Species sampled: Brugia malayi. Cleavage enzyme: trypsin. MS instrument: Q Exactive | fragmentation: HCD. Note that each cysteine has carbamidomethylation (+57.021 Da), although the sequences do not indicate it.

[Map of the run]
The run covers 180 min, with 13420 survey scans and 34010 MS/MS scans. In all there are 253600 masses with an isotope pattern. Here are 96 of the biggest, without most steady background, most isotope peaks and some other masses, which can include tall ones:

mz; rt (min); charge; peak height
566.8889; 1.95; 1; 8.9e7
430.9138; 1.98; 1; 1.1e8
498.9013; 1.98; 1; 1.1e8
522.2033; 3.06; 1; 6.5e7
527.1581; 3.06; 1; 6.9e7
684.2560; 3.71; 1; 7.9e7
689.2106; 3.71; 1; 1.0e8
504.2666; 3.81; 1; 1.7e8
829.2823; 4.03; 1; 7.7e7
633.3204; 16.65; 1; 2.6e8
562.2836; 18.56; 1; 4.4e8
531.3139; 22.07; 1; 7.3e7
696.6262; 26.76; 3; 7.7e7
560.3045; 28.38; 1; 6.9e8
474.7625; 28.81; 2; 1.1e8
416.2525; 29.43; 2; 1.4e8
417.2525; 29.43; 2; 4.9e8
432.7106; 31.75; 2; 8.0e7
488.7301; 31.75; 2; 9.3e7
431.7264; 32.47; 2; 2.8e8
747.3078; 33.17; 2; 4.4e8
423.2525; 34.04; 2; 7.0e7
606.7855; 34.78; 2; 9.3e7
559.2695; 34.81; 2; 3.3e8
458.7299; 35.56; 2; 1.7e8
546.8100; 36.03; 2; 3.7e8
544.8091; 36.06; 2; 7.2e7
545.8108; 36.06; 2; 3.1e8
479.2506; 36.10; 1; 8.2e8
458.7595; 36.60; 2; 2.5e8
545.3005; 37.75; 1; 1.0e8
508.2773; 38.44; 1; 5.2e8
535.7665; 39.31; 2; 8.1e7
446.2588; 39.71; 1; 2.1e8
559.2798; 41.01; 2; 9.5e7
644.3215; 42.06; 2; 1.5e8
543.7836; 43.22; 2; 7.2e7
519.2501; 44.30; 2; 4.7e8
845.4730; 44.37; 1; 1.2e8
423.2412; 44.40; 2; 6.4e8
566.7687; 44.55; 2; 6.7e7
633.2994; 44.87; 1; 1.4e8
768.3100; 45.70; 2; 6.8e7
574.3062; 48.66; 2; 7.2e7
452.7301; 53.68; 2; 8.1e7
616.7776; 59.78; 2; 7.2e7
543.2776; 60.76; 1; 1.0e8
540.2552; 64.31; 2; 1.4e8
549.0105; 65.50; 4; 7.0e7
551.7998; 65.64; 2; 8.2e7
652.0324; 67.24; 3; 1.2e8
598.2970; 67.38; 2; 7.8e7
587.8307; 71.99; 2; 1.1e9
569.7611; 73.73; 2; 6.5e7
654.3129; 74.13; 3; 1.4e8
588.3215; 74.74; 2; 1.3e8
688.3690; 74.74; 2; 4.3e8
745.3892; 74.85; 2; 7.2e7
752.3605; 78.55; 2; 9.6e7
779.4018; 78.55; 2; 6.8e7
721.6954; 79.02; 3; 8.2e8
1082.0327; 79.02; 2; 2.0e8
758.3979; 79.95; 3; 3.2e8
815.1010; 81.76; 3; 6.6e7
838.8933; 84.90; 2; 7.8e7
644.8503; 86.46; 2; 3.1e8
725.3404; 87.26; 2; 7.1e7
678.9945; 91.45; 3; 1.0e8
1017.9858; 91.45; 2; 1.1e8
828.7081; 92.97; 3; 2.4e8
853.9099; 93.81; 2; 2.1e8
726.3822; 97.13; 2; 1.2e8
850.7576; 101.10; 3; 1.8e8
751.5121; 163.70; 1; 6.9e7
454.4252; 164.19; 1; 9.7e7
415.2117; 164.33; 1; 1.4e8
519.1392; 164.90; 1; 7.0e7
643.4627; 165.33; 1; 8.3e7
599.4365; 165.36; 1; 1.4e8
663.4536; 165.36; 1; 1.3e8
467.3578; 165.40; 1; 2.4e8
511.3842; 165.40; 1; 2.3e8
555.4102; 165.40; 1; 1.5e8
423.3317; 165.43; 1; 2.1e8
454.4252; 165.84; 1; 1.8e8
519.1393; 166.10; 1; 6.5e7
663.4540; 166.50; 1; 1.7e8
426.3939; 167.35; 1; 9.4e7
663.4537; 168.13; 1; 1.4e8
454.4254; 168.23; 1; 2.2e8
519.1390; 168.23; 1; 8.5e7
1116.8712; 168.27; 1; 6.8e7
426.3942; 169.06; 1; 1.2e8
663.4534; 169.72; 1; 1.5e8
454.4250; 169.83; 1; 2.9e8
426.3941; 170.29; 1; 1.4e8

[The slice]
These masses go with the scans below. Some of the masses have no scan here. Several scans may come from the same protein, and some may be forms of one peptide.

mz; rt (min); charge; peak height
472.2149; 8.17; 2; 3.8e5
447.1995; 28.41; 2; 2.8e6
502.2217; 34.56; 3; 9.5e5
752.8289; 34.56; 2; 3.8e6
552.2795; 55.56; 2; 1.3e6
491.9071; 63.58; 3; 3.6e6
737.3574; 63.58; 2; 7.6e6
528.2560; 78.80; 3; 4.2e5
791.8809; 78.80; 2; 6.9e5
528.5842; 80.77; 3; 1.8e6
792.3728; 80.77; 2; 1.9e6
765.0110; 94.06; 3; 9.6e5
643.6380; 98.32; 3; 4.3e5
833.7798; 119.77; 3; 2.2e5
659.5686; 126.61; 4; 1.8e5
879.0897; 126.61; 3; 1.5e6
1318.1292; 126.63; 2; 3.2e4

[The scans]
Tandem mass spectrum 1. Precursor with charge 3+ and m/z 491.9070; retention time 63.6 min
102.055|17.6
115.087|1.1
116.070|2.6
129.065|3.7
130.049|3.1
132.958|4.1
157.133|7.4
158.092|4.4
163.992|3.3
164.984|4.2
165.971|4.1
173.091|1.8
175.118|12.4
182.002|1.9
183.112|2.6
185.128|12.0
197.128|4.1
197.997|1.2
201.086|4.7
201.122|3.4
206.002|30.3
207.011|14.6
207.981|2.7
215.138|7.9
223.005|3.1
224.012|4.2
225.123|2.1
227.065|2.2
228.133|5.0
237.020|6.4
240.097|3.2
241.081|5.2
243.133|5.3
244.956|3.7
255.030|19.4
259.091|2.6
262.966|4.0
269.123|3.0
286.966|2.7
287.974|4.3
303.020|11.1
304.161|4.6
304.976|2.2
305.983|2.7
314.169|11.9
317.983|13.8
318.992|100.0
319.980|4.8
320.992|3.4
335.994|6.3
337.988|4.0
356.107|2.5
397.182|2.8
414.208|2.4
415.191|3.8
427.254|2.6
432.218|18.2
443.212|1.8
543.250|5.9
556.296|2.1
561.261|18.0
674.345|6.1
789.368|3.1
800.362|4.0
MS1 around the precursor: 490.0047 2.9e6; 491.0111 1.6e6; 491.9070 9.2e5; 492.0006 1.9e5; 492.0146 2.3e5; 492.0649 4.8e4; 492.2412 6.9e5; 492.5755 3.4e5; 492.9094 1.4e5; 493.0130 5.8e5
Peptide candidates: {"IAELEEDLEQER": "99%"}
From: BMA-MYO-3 (Bma-myo-3, A0A1P6BIP7)
Marked peaks: 175.12 [y_1], 304.16 [y_2], 432.22 [y_3], 561.26 [y_4], 674.35 [y_5], 789.37 [y_6], 185.13 [b_2], 314.17 [b_3], 427.25 [b_4], 556.30 [b_5], 800.36 [b_7], 158.09 [y_1-NH3], 414.21 [y_3-H2O], 415.19 [y_3-NH3], 543.25 [y_4-H2O], 157.13 [a_2], 443.21 [AELE internal], 102.06 [imm. E]

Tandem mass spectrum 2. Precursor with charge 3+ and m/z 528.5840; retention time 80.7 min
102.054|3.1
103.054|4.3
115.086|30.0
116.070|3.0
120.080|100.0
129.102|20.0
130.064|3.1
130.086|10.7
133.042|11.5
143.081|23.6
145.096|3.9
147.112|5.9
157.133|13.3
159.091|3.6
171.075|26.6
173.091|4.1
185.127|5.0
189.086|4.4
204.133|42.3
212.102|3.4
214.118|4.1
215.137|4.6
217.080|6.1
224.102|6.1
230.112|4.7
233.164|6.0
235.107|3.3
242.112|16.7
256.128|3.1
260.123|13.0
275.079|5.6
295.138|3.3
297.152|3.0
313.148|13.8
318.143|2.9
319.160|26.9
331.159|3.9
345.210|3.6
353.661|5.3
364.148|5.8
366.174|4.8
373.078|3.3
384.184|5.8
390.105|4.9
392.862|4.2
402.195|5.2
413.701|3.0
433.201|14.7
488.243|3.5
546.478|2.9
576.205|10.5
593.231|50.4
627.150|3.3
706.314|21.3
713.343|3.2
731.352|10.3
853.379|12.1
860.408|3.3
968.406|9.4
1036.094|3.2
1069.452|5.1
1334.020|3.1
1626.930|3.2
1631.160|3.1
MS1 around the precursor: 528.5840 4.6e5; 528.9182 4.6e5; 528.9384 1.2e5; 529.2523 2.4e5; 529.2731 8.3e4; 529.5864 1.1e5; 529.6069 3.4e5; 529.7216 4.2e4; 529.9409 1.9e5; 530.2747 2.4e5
Peptide candidates: {"AASTAITDFLCNN[+0.9840]GK": "99%"}
From: BMA-MYO-3 (Bma-myo-3, A0A1P6BIP7)
Marked peaks: 147.11 [y_1], 204.13 [y_2], 319.16 [y_3], 433.20 [y_4], 593.23 [y_5], 706.31 [y_6], 353.66 [y_6 2+], 853.38 [y_7], 968.41 [y_8], 1069.45 [y_9], 143.08 [b_2], 230.11 [b_3], 331.16 [b_4], 402.20 [b_5], 731.35 [b_8], 129.10 [y_1-H2O], 130.09 [y_1-NH3], 576.21 [y_5-NH3], 212.10 [b_3-H2O], 313.15 [b_4-H2O], 384.18 [b_5-H2O], 713.34 [b_8-H2O], 860.41 [b_9-H2O], 115.09 [a_2], 145.10 [TA-CO internal], 157.13 [AI-CO internal], 171.08 [ST-H2O internal], 173.09 [TA internal], 185.13 [AI internal], 189.09 [ST internal], 215.14 [IT internal], 217.08 [TD internal], 242.11 [AST-H2O internal], 260.12 [AST internal], 275.08 [CN internal], 364.15 [TDF internal], 390.11 [CNN[+0.9840] internal], 120.08 [imm. F], 133.04 [imm. C(cam)]

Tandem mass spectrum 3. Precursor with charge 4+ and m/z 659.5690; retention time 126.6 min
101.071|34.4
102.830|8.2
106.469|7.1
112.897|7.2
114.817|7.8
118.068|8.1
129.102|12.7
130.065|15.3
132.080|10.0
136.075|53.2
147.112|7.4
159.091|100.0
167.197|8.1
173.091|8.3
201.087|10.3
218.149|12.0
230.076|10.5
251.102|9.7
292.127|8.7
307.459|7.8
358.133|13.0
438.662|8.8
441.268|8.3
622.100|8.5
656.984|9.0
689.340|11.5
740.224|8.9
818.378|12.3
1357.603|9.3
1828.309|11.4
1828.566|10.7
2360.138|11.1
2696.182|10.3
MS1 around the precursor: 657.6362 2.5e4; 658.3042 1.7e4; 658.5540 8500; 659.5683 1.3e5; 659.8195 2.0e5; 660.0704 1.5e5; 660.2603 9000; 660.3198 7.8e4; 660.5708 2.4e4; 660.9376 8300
Peptide candidates: {"DNQLLLDIWADYQTQEEAAEAAK": "90%"}
From: BMA-MYO-3 (Bma-myo-3, A0A1P6BIP7)
Marked peaks: 147.11 [y_1], 218.15 [y_2], 689.34 [y_7], 818.38 [y_8], 230.08 [b_2], 358.13 [b_3], 129.10 [y_1-H2O], 173.09 [EA-CO internal], 201.09 [EA internal], 292.13 [YQ internal], 101.07 [imm. Q], 136.08 [imm. Y], 159.09 [imm. W]

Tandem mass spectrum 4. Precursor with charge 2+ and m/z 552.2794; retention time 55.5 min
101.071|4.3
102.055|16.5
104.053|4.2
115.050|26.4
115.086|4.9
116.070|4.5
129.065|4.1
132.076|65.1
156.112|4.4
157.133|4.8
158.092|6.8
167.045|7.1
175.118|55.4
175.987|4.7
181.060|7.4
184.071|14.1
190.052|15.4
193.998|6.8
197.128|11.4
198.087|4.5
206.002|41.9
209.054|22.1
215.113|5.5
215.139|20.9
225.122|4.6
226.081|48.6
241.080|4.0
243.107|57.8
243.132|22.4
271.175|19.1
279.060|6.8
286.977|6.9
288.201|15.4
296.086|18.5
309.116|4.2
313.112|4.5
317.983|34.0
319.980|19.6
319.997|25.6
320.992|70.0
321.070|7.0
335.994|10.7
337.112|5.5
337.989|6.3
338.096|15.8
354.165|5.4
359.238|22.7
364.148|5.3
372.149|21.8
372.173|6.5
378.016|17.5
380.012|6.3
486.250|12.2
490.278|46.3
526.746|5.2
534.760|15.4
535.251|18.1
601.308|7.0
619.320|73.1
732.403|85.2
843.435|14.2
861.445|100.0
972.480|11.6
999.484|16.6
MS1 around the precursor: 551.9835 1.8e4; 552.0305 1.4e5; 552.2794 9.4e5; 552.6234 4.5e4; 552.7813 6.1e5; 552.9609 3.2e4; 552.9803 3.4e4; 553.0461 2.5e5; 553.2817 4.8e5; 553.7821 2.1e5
Peptide candidates: {"NQELEMALR": "99%"}
From: BMA-MYO-3 (Bma-myo-3, A0A1P6BIP7)
Marked peaks: 175.12 [y_1], 288.20 [y_2], 359.24 [y_3], 490.28 [y_4], 619.32 [y_5], 732.40 [y_6], 861.45 [y_7], 243.11 [b_2], 372.15 [b_3], 158.09 [y_1-NH3], 271.18 [y_2-NH3], 601.31 [y_5-H2O], 843.44 [y_7-H2O], 972.48 [y_8-NH3], 486.25 [y_8-H2O 2+], 226.08 [b_2-NH3], 215.11 [a_2], 215.14 [EL-CO internal], 225.12 [EL-H2O internal], 243.13 [EL internal], 354.17 [ELE-H2O internal], 372.17 [ELE internal], 101.07 [imm. Q], 102.06 [imm. E], 104.05 [imm. M]

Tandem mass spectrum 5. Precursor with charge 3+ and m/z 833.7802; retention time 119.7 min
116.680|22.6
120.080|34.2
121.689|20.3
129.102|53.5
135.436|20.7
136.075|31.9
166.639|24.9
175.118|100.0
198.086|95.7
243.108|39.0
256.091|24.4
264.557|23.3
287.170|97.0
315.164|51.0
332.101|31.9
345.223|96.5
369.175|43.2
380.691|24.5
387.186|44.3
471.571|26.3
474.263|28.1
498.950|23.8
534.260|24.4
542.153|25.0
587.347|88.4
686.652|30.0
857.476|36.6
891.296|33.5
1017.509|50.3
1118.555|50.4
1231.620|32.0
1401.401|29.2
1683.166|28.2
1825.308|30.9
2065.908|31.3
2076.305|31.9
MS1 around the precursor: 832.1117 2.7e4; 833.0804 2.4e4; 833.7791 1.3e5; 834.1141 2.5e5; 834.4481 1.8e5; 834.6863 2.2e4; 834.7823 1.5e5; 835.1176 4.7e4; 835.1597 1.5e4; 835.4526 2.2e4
Peptide candidates: {"ASGVIDSALVLNQLTCNGVLEGIR": "90%"}
From: BMA-MYO-3 (Bma-myo-3, A0A1P6BIP7)
Marked peaks: 175.12 [y_1], 345.22 [y_3], 474.26 [y_4], 587.35 [y_5], 857.48 [y_8], 1017.51 [y_9], 1118.56 [y_10], 315.16 [b_4], 198.09 [b_3-H2O], 287.17 [a_4], 243.11 [NQ internal], 332.10 [CNG internal], 387.19 [IDSA internal]

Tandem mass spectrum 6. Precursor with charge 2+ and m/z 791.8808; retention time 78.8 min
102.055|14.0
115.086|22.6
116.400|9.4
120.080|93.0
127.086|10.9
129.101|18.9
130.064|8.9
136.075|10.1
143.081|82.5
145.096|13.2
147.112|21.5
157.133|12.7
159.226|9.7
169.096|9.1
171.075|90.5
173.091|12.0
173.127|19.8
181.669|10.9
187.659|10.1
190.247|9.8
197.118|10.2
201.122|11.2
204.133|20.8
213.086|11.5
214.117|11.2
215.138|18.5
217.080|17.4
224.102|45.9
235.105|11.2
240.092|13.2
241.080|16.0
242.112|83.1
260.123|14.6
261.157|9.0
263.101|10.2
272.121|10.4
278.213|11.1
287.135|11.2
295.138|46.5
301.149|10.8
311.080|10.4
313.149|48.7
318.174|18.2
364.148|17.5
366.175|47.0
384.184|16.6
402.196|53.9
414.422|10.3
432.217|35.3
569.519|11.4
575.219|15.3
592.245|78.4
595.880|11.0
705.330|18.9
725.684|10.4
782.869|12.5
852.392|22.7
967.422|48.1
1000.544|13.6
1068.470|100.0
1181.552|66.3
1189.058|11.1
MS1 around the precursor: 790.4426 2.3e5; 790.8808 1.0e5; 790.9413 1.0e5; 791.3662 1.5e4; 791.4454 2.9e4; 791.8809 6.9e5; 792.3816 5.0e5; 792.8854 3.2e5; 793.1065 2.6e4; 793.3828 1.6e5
Relative to scan 2, this peptide measures about 0.98 Da lighter. The peaks in common include that scan's b_2, b_5, y_1 and y_2. Shifted by that mass: that scan's y_3 to 318.17, y_4 to 432.22, y_5 to 592.25, y_6 to 705.33, y_7 to 852.39.
Peptide candidates: {"AASTAITDFLCNNGK": "99%"}
From: BMA-MYO-3 (Bma-myo-3, A0A1P6BIP7)
Marked peaks: 147.11 [y_1], 204.13 [y_2], 318.17 [y_3], 432.22 [y_4], 592.25 [y_5], 705.33 [y_6], 852.39 [y_7], 967.42 [y_8], 1068.47 [y_9], 1181.55 [y_10], 143.08 [b_2], 402.20 [b_5], 129.10 [y_1-H2O], 301.15 [y_3-NH3], 575.22 [y_5-NH3], 313.15 [b_4-H2O], 384.18 [b_5-H2O], 115.09 [a_2], 782.87 [p-H2O 2+], 145.10 [TA-CO internal], 173.09 [TA internal], 215.14 [IT internal], 217.08 [TD internal], 235.11 [DF-CO internal], 242.11 [AST-H2O internal], 260.12 [AST internal], 261.16 [FL internal], 263.10 [DF internal], 364.15 [TDF internal], 120.08 [imm. F]

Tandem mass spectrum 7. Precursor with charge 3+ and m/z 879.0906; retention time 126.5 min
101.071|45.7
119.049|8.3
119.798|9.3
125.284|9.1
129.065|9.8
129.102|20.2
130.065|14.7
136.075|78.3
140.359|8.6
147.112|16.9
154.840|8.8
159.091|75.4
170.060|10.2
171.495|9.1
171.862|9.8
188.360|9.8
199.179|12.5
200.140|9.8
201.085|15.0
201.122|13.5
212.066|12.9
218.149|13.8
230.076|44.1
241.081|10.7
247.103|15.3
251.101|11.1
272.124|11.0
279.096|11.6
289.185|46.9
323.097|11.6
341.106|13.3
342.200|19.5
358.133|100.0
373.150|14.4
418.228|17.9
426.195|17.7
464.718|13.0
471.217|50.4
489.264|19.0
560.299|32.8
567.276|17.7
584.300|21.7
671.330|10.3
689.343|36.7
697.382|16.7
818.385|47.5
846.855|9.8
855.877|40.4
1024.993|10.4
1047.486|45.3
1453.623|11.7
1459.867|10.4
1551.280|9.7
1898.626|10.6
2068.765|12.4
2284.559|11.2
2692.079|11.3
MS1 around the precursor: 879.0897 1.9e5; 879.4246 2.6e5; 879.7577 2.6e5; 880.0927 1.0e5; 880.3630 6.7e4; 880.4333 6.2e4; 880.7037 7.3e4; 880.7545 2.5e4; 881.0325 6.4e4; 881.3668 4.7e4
The same neutral mass as scan 3, at another charge and at about the same time. The peaks in common include that scan's b_2, b_3, y_1, y_2, y_7 and y_8.
Peptide candidates: {"DNQLLLDIWADYQTQEEAAEAAK": "99%"}
From: BMA-MYO-3 (Bma-myo-3, A0A1P6BIP7)
Marked peaks: 147.11 [y_1], 218.15 [y_2], 289.19 [y_3], 418.23 [y_4], 489.26 [y_5], 560.30 [y_6], 689.34 [y_7], 818.39 [y_8], 1047.49 [y_10], 855.88 [y_15 2+], 230.08 [b_2], 358.13 [b_3], 471.22 [b_4], 584.30 [b_5], 697.38 [b_6], 129.10 [y_1-H2O], 200.14 [y_2-H2O], 201.12 [y_2-NH3], 671.33 [y_7-H2O], 464.72 [y_9-H2O 2+], 212.07 [b_2-H2O], 341.11 [b_3-NH3], 567.28 [b_5-NH3], 201.09 [EA internal], 251.10 [DY-CO internal], 272.12 [EAA internal], 279.10 [DY internal], 342.20 [LLD internal], 373.15 [WAD internal], 101.07 [imm. Q], 136.08 [imm. Y], 159.09 [imm. W]

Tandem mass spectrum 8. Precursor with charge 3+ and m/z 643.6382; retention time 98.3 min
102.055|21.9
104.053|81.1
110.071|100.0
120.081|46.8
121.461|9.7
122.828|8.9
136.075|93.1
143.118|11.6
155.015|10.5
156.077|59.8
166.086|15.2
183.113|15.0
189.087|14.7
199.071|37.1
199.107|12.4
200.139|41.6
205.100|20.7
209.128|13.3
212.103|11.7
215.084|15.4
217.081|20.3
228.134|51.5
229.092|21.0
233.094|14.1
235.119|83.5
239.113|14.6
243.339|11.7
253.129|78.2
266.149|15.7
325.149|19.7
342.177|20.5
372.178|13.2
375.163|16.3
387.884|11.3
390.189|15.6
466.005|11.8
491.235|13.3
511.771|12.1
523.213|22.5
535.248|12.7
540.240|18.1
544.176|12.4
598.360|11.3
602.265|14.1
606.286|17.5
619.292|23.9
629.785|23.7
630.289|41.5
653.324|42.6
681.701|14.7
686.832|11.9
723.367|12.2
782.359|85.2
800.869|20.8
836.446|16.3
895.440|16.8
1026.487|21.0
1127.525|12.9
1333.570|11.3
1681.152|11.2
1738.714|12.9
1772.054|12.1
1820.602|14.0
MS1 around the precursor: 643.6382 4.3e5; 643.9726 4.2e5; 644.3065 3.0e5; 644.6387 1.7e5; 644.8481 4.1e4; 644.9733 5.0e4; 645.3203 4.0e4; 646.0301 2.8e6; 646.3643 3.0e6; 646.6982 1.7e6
Peptide candidates: {"ESLNNLMTMLYQTHPH": "99%"}
From: BMA-MYO-3 (Bma-myo-3, A0A1P6BIP7)
Marked peaks: 156.08 [y_1], 253.13 [y_2], 390.19 [y_3], 491.24 [y_4], 619.29 [y_5], 782.36 [y_6], 895.44 [y_7], 1026.49 [y_8], 1127.53 [y_9], 629.79 [y_10 2+], 217.08 [b_2], 235.12 [y_2-H2O], 372.18 [y_3-H2O], 602.27 [y_5-NH3], 199.07 [b_2-H2O], 540.24 [b_5-H2O], 653.32 [b_6-H2O], 102.06 [a_1], 189.09 [a_2], 200.14 [LN-CO internal], 205.10 [MT-CO internal], 215.08 [MT-H2O internal], 228.13 [LN internal], 229.09 [NN internal], 233.09 [MT internal], 239.11 [TH internal], 342.18 [LNN internal], 104.05 [imm. M], 110.07 [imm. H], 136.08 [imm. Y]

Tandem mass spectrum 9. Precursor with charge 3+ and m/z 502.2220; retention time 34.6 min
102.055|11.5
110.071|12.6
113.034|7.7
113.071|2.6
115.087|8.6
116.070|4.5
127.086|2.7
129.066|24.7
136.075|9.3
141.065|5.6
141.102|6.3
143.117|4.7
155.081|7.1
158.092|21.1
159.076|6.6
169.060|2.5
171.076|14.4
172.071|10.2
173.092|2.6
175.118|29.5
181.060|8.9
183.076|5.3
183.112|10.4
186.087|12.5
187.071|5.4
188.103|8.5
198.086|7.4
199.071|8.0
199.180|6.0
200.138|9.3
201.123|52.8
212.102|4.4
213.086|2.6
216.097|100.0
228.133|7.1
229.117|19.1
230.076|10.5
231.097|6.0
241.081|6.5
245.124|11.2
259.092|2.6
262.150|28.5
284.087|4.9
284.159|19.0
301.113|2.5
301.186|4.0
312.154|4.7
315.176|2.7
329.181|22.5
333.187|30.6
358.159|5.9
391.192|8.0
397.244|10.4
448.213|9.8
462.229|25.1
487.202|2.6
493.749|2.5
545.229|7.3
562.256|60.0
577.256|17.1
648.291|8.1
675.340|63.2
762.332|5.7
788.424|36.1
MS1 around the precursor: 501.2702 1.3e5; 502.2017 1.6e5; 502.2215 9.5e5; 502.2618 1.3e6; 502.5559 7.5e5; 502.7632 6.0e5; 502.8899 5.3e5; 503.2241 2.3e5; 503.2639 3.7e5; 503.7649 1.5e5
Peptide candidates: {"DLEEANANADAESR": "99%"}
From: BMA-MYO-3 (Bma-myo-3, A0A1P6BIP7)
Marked peaks: 175.12 [y_1], 262.15 [y_2], 391.19 [y_3], 462.23 [y_4], 577.26 [y_5], 648.29 [y_6], 762.33 [y_7], 229.12 [b_2], 358.16 [b_3], 487.20 [b_4], 158.09 [y_1-NH3], 245.12 [y_2-NH3], 201.12 [a_2], 301.11 [NAD internal], 102.06 [imm. E]

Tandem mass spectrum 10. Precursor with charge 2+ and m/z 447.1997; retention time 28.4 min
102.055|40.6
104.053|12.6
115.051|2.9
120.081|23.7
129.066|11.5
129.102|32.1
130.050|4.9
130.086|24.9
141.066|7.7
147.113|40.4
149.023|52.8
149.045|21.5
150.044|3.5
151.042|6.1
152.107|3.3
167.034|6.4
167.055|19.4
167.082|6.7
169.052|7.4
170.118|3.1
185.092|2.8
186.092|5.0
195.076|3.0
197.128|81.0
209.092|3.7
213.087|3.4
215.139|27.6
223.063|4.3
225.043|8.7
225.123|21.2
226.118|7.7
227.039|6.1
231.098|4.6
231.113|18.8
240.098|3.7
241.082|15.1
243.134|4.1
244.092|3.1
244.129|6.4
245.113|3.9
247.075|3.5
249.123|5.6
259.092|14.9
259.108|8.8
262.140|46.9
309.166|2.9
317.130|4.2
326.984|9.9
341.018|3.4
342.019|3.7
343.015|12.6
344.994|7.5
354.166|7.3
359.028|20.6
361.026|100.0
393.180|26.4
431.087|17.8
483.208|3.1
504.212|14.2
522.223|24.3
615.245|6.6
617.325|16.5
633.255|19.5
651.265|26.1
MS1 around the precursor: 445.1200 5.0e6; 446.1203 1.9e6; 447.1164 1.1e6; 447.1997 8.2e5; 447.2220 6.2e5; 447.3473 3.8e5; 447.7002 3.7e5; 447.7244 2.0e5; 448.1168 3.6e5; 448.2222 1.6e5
Peptide candidates: {"ELEEMDK": "99%"}
From: BMA-MYO-3 (Bma-myo-3, A0A1P6BIP7)
Marked peaks: 147.11 [y_1], 262.14 [y_2], 393.18 [y_3], 522.22 [y_4], 651.27 [y_5], 243.13 [b_2], 129.10 [y_1-H2O], 130.09 [y_1-NH3], 244.13 [y_2-H2O], 245.11 [y_2-NH3], 504.21 [y_4-H2O], 633.26 [y_5-H2O], 317.13 [y_5-H2O 2+], 225.12 [b_2-H2O], 354.17 [b_3-H2O], 483.21 [b_4-H2O], 102.06 [a_1], 215.14 [a_2], 104.05 [imm. M]

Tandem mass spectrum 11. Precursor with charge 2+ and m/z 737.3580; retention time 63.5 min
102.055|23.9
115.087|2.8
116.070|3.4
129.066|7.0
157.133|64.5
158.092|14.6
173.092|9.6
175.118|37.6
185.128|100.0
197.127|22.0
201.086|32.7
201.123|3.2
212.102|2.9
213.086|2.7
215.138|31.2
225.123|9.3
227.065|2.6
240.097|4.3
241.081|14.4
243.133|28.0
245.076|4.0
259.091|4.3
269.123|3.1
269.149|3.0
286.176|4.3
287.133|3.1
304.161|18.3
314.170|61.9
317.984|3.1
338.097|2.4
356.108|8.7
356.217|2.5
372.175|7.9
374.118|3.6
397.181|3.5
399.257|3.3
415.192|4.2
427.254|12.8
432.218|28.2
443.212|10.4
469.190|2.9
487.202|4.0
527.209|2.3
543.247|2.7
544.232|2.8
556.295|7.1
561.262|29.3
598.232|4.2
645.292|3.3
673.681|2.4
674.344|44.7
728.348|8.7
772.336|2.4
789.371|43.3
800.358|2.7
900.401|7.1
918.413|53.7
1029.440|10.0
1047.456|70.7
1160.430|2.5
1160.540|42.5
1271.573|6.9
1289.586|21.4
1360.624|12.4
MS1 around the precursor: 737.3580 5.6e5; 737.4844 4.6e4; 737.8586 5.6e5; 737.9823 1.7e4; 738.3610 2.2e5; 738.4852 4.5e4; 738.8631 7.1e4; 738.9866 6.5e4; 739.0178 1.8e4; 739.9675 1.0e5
Same neutral mass as scan 1, in a different charge state and at about the same time. Shared peaks include scan 1's b_5, b_7, y_1, y_2, y_3, y_4, y_5 and y_6.
Peptide candidates: {"IAELEEDLEQER": "99%"}
From: BMA-MYO-3 (Bma-myo-3, A0A1P6BIP7)
Marked peaks: 175.12 [y_1], 304.16 [y_2], 432.22 [y_3], 561.26 [y_4], 674.34 [y_5], 789.37 [y_6], 918.41 [y_7], 1047.46 [y_8], 1160.54 [y_9], 1289.59 [y_10], 645.29 [y_10 2+], 1360.62 [y_11], 185.13 [b_2], 314.17 [b_3], 427.25 [b_4], 556.30 [b_5], 800.36 [b_7], 158.09 [y_1-NH3], 287.13 [y_2-NH3], 415.19 [y_3-NH3], 543.25 [y_4-H2O], 544.23 [y_4-NH3], 900.40 [y_7-H2O], 1029.44 [y_8-H2O], 1271.57 [y_10-H2O], 157.13 [a_2], 286.18 [a_3], 399.26 [a_4], 728.35 [p-H2O 2+], 173.09 [AE-CO internal], 201.09 [AE internal], 215.14 [EL-CO internal], 225.12 [EL-H2O internal], 227.07 [ED-H2O internal], 241.08 [EE-H2O internal], 243.13 [EL internal], 245.08 [ED internal], 259.09 [EE internal], 356.11 [EED-H2O internal], 372.18 [ELE internal], 374.12 [EED internal], 443.21 [AELE internal], 487.20 [LEED internal], 102.06 [imm. E]

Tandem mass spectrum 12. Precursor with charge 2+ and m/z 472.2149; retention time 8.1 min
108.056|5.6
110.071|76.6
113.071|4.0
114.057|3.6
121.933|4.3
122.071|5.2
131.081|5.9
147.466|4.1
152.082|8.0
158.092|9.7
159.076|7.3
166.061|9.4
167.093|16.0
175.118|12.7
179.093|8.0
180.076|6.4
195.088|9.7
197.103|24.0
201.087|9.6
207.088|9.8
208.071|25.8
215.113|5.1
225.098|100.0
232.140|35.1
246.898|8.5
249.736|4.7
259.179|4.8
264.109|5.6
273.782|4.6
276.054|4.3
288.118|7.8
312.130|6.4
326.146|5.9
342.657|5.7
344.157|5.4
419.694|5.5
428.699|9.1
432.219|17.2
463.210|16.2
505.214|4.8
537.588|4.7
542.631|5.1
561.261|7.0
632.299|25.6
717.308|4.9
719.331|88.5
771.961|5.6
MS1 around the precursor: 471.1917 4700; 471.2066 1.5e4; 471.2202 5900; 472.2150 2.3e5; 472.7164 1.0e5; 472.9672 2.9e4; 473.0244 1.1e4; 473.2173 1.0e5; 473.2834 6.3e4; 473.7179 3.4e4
Peptide candidates: {"SHSAEAEGR": "99%"}
From: BMA-MYO-3 (Bma-myo-3, A0A1P6BIP7)
Marked peaks: 175.12 [y_1], 232.14 [y_2], 432.22 [y_4], 561.26 [y_5], 632.30 [y_6], 719.33 [y_7], 428.70 [y_8 2+], 225.10 [b_2], 312.13 [b_3], 158.09 [y_1-NH3], 215.11 [y_2-NH3], 344.16 [y_3-NH3], 419.69 [y_8-H2O 2+], 207.09 [b_2-H2O], 197.10 [a_2], 463.21 [p-H2O 2+], 131.08 [SA-CO internal], 159.08 [SA internal], 201.09 [AE internal], 288.12 [SAE internal], 110.07 [imm. H]

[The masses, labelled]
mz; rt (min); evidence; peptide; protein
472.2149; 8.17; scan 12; SHSAEAEGR; Bma-myo-3
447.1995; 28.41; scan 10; ELEEMDK; Bma-myo-3
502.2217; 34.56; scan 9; DLEEANANADAESR; Bma-myo-3
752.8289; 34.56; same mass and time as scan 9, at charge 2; DLEEANANADAESR; Bma-myo-3
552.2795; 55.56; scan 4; NQELEMALR; Bma-myo-3
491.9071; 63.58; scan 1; IAELEEDLEQER; Bma-myo-3
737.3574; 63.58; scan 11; IAELEEDLEQER; Bma-myo-3
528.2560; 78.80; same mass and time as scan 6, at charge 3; AASTAITDFLCNNGK; Bma-myo-3
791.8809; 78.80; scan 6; AASTAITDFLCNNGK; Bma-myo-3
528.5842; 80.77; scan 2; AASTAITDFLCNN[+0.9840]GK; Bma-myo-3
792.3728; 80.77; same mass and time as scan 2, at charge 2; AASTAITDFLCNN[+0.9840]GK; Bma-myo-3
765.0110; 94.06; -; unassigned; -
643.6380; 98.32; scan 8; ESLNNLMTMLYQTHPH; Bma-myo-3
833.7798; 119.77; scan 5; ASGVIDSALVLNQLTCNGVLEGIR; Bma-myo-3
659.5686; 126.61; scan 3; DNQLLLDIWADYQTQEEAAEAAK; Bma-myo-3
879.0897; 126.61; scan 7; DNQLLLDIWADYQTQEEAAEAAK; Bma-myo-3
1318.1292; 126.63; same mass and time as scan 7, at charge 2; DNQLLLDIWADYQTQEEAAEAAK; Bma-myo-3

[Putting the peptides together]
- Scans 1, 2, 3, 4, 5, 6, 7, 8, 9, 10, 11 and 12: 9 peptides of BMA-MYO-3 (Bma-myo-3, A0A1P6BIP7). These scans cover residues 620-642, 666-681, 693-716, 750-764, 859-865, 910-918, 968-976, 1129-1140 and 1241-1254 of its 1965 residues.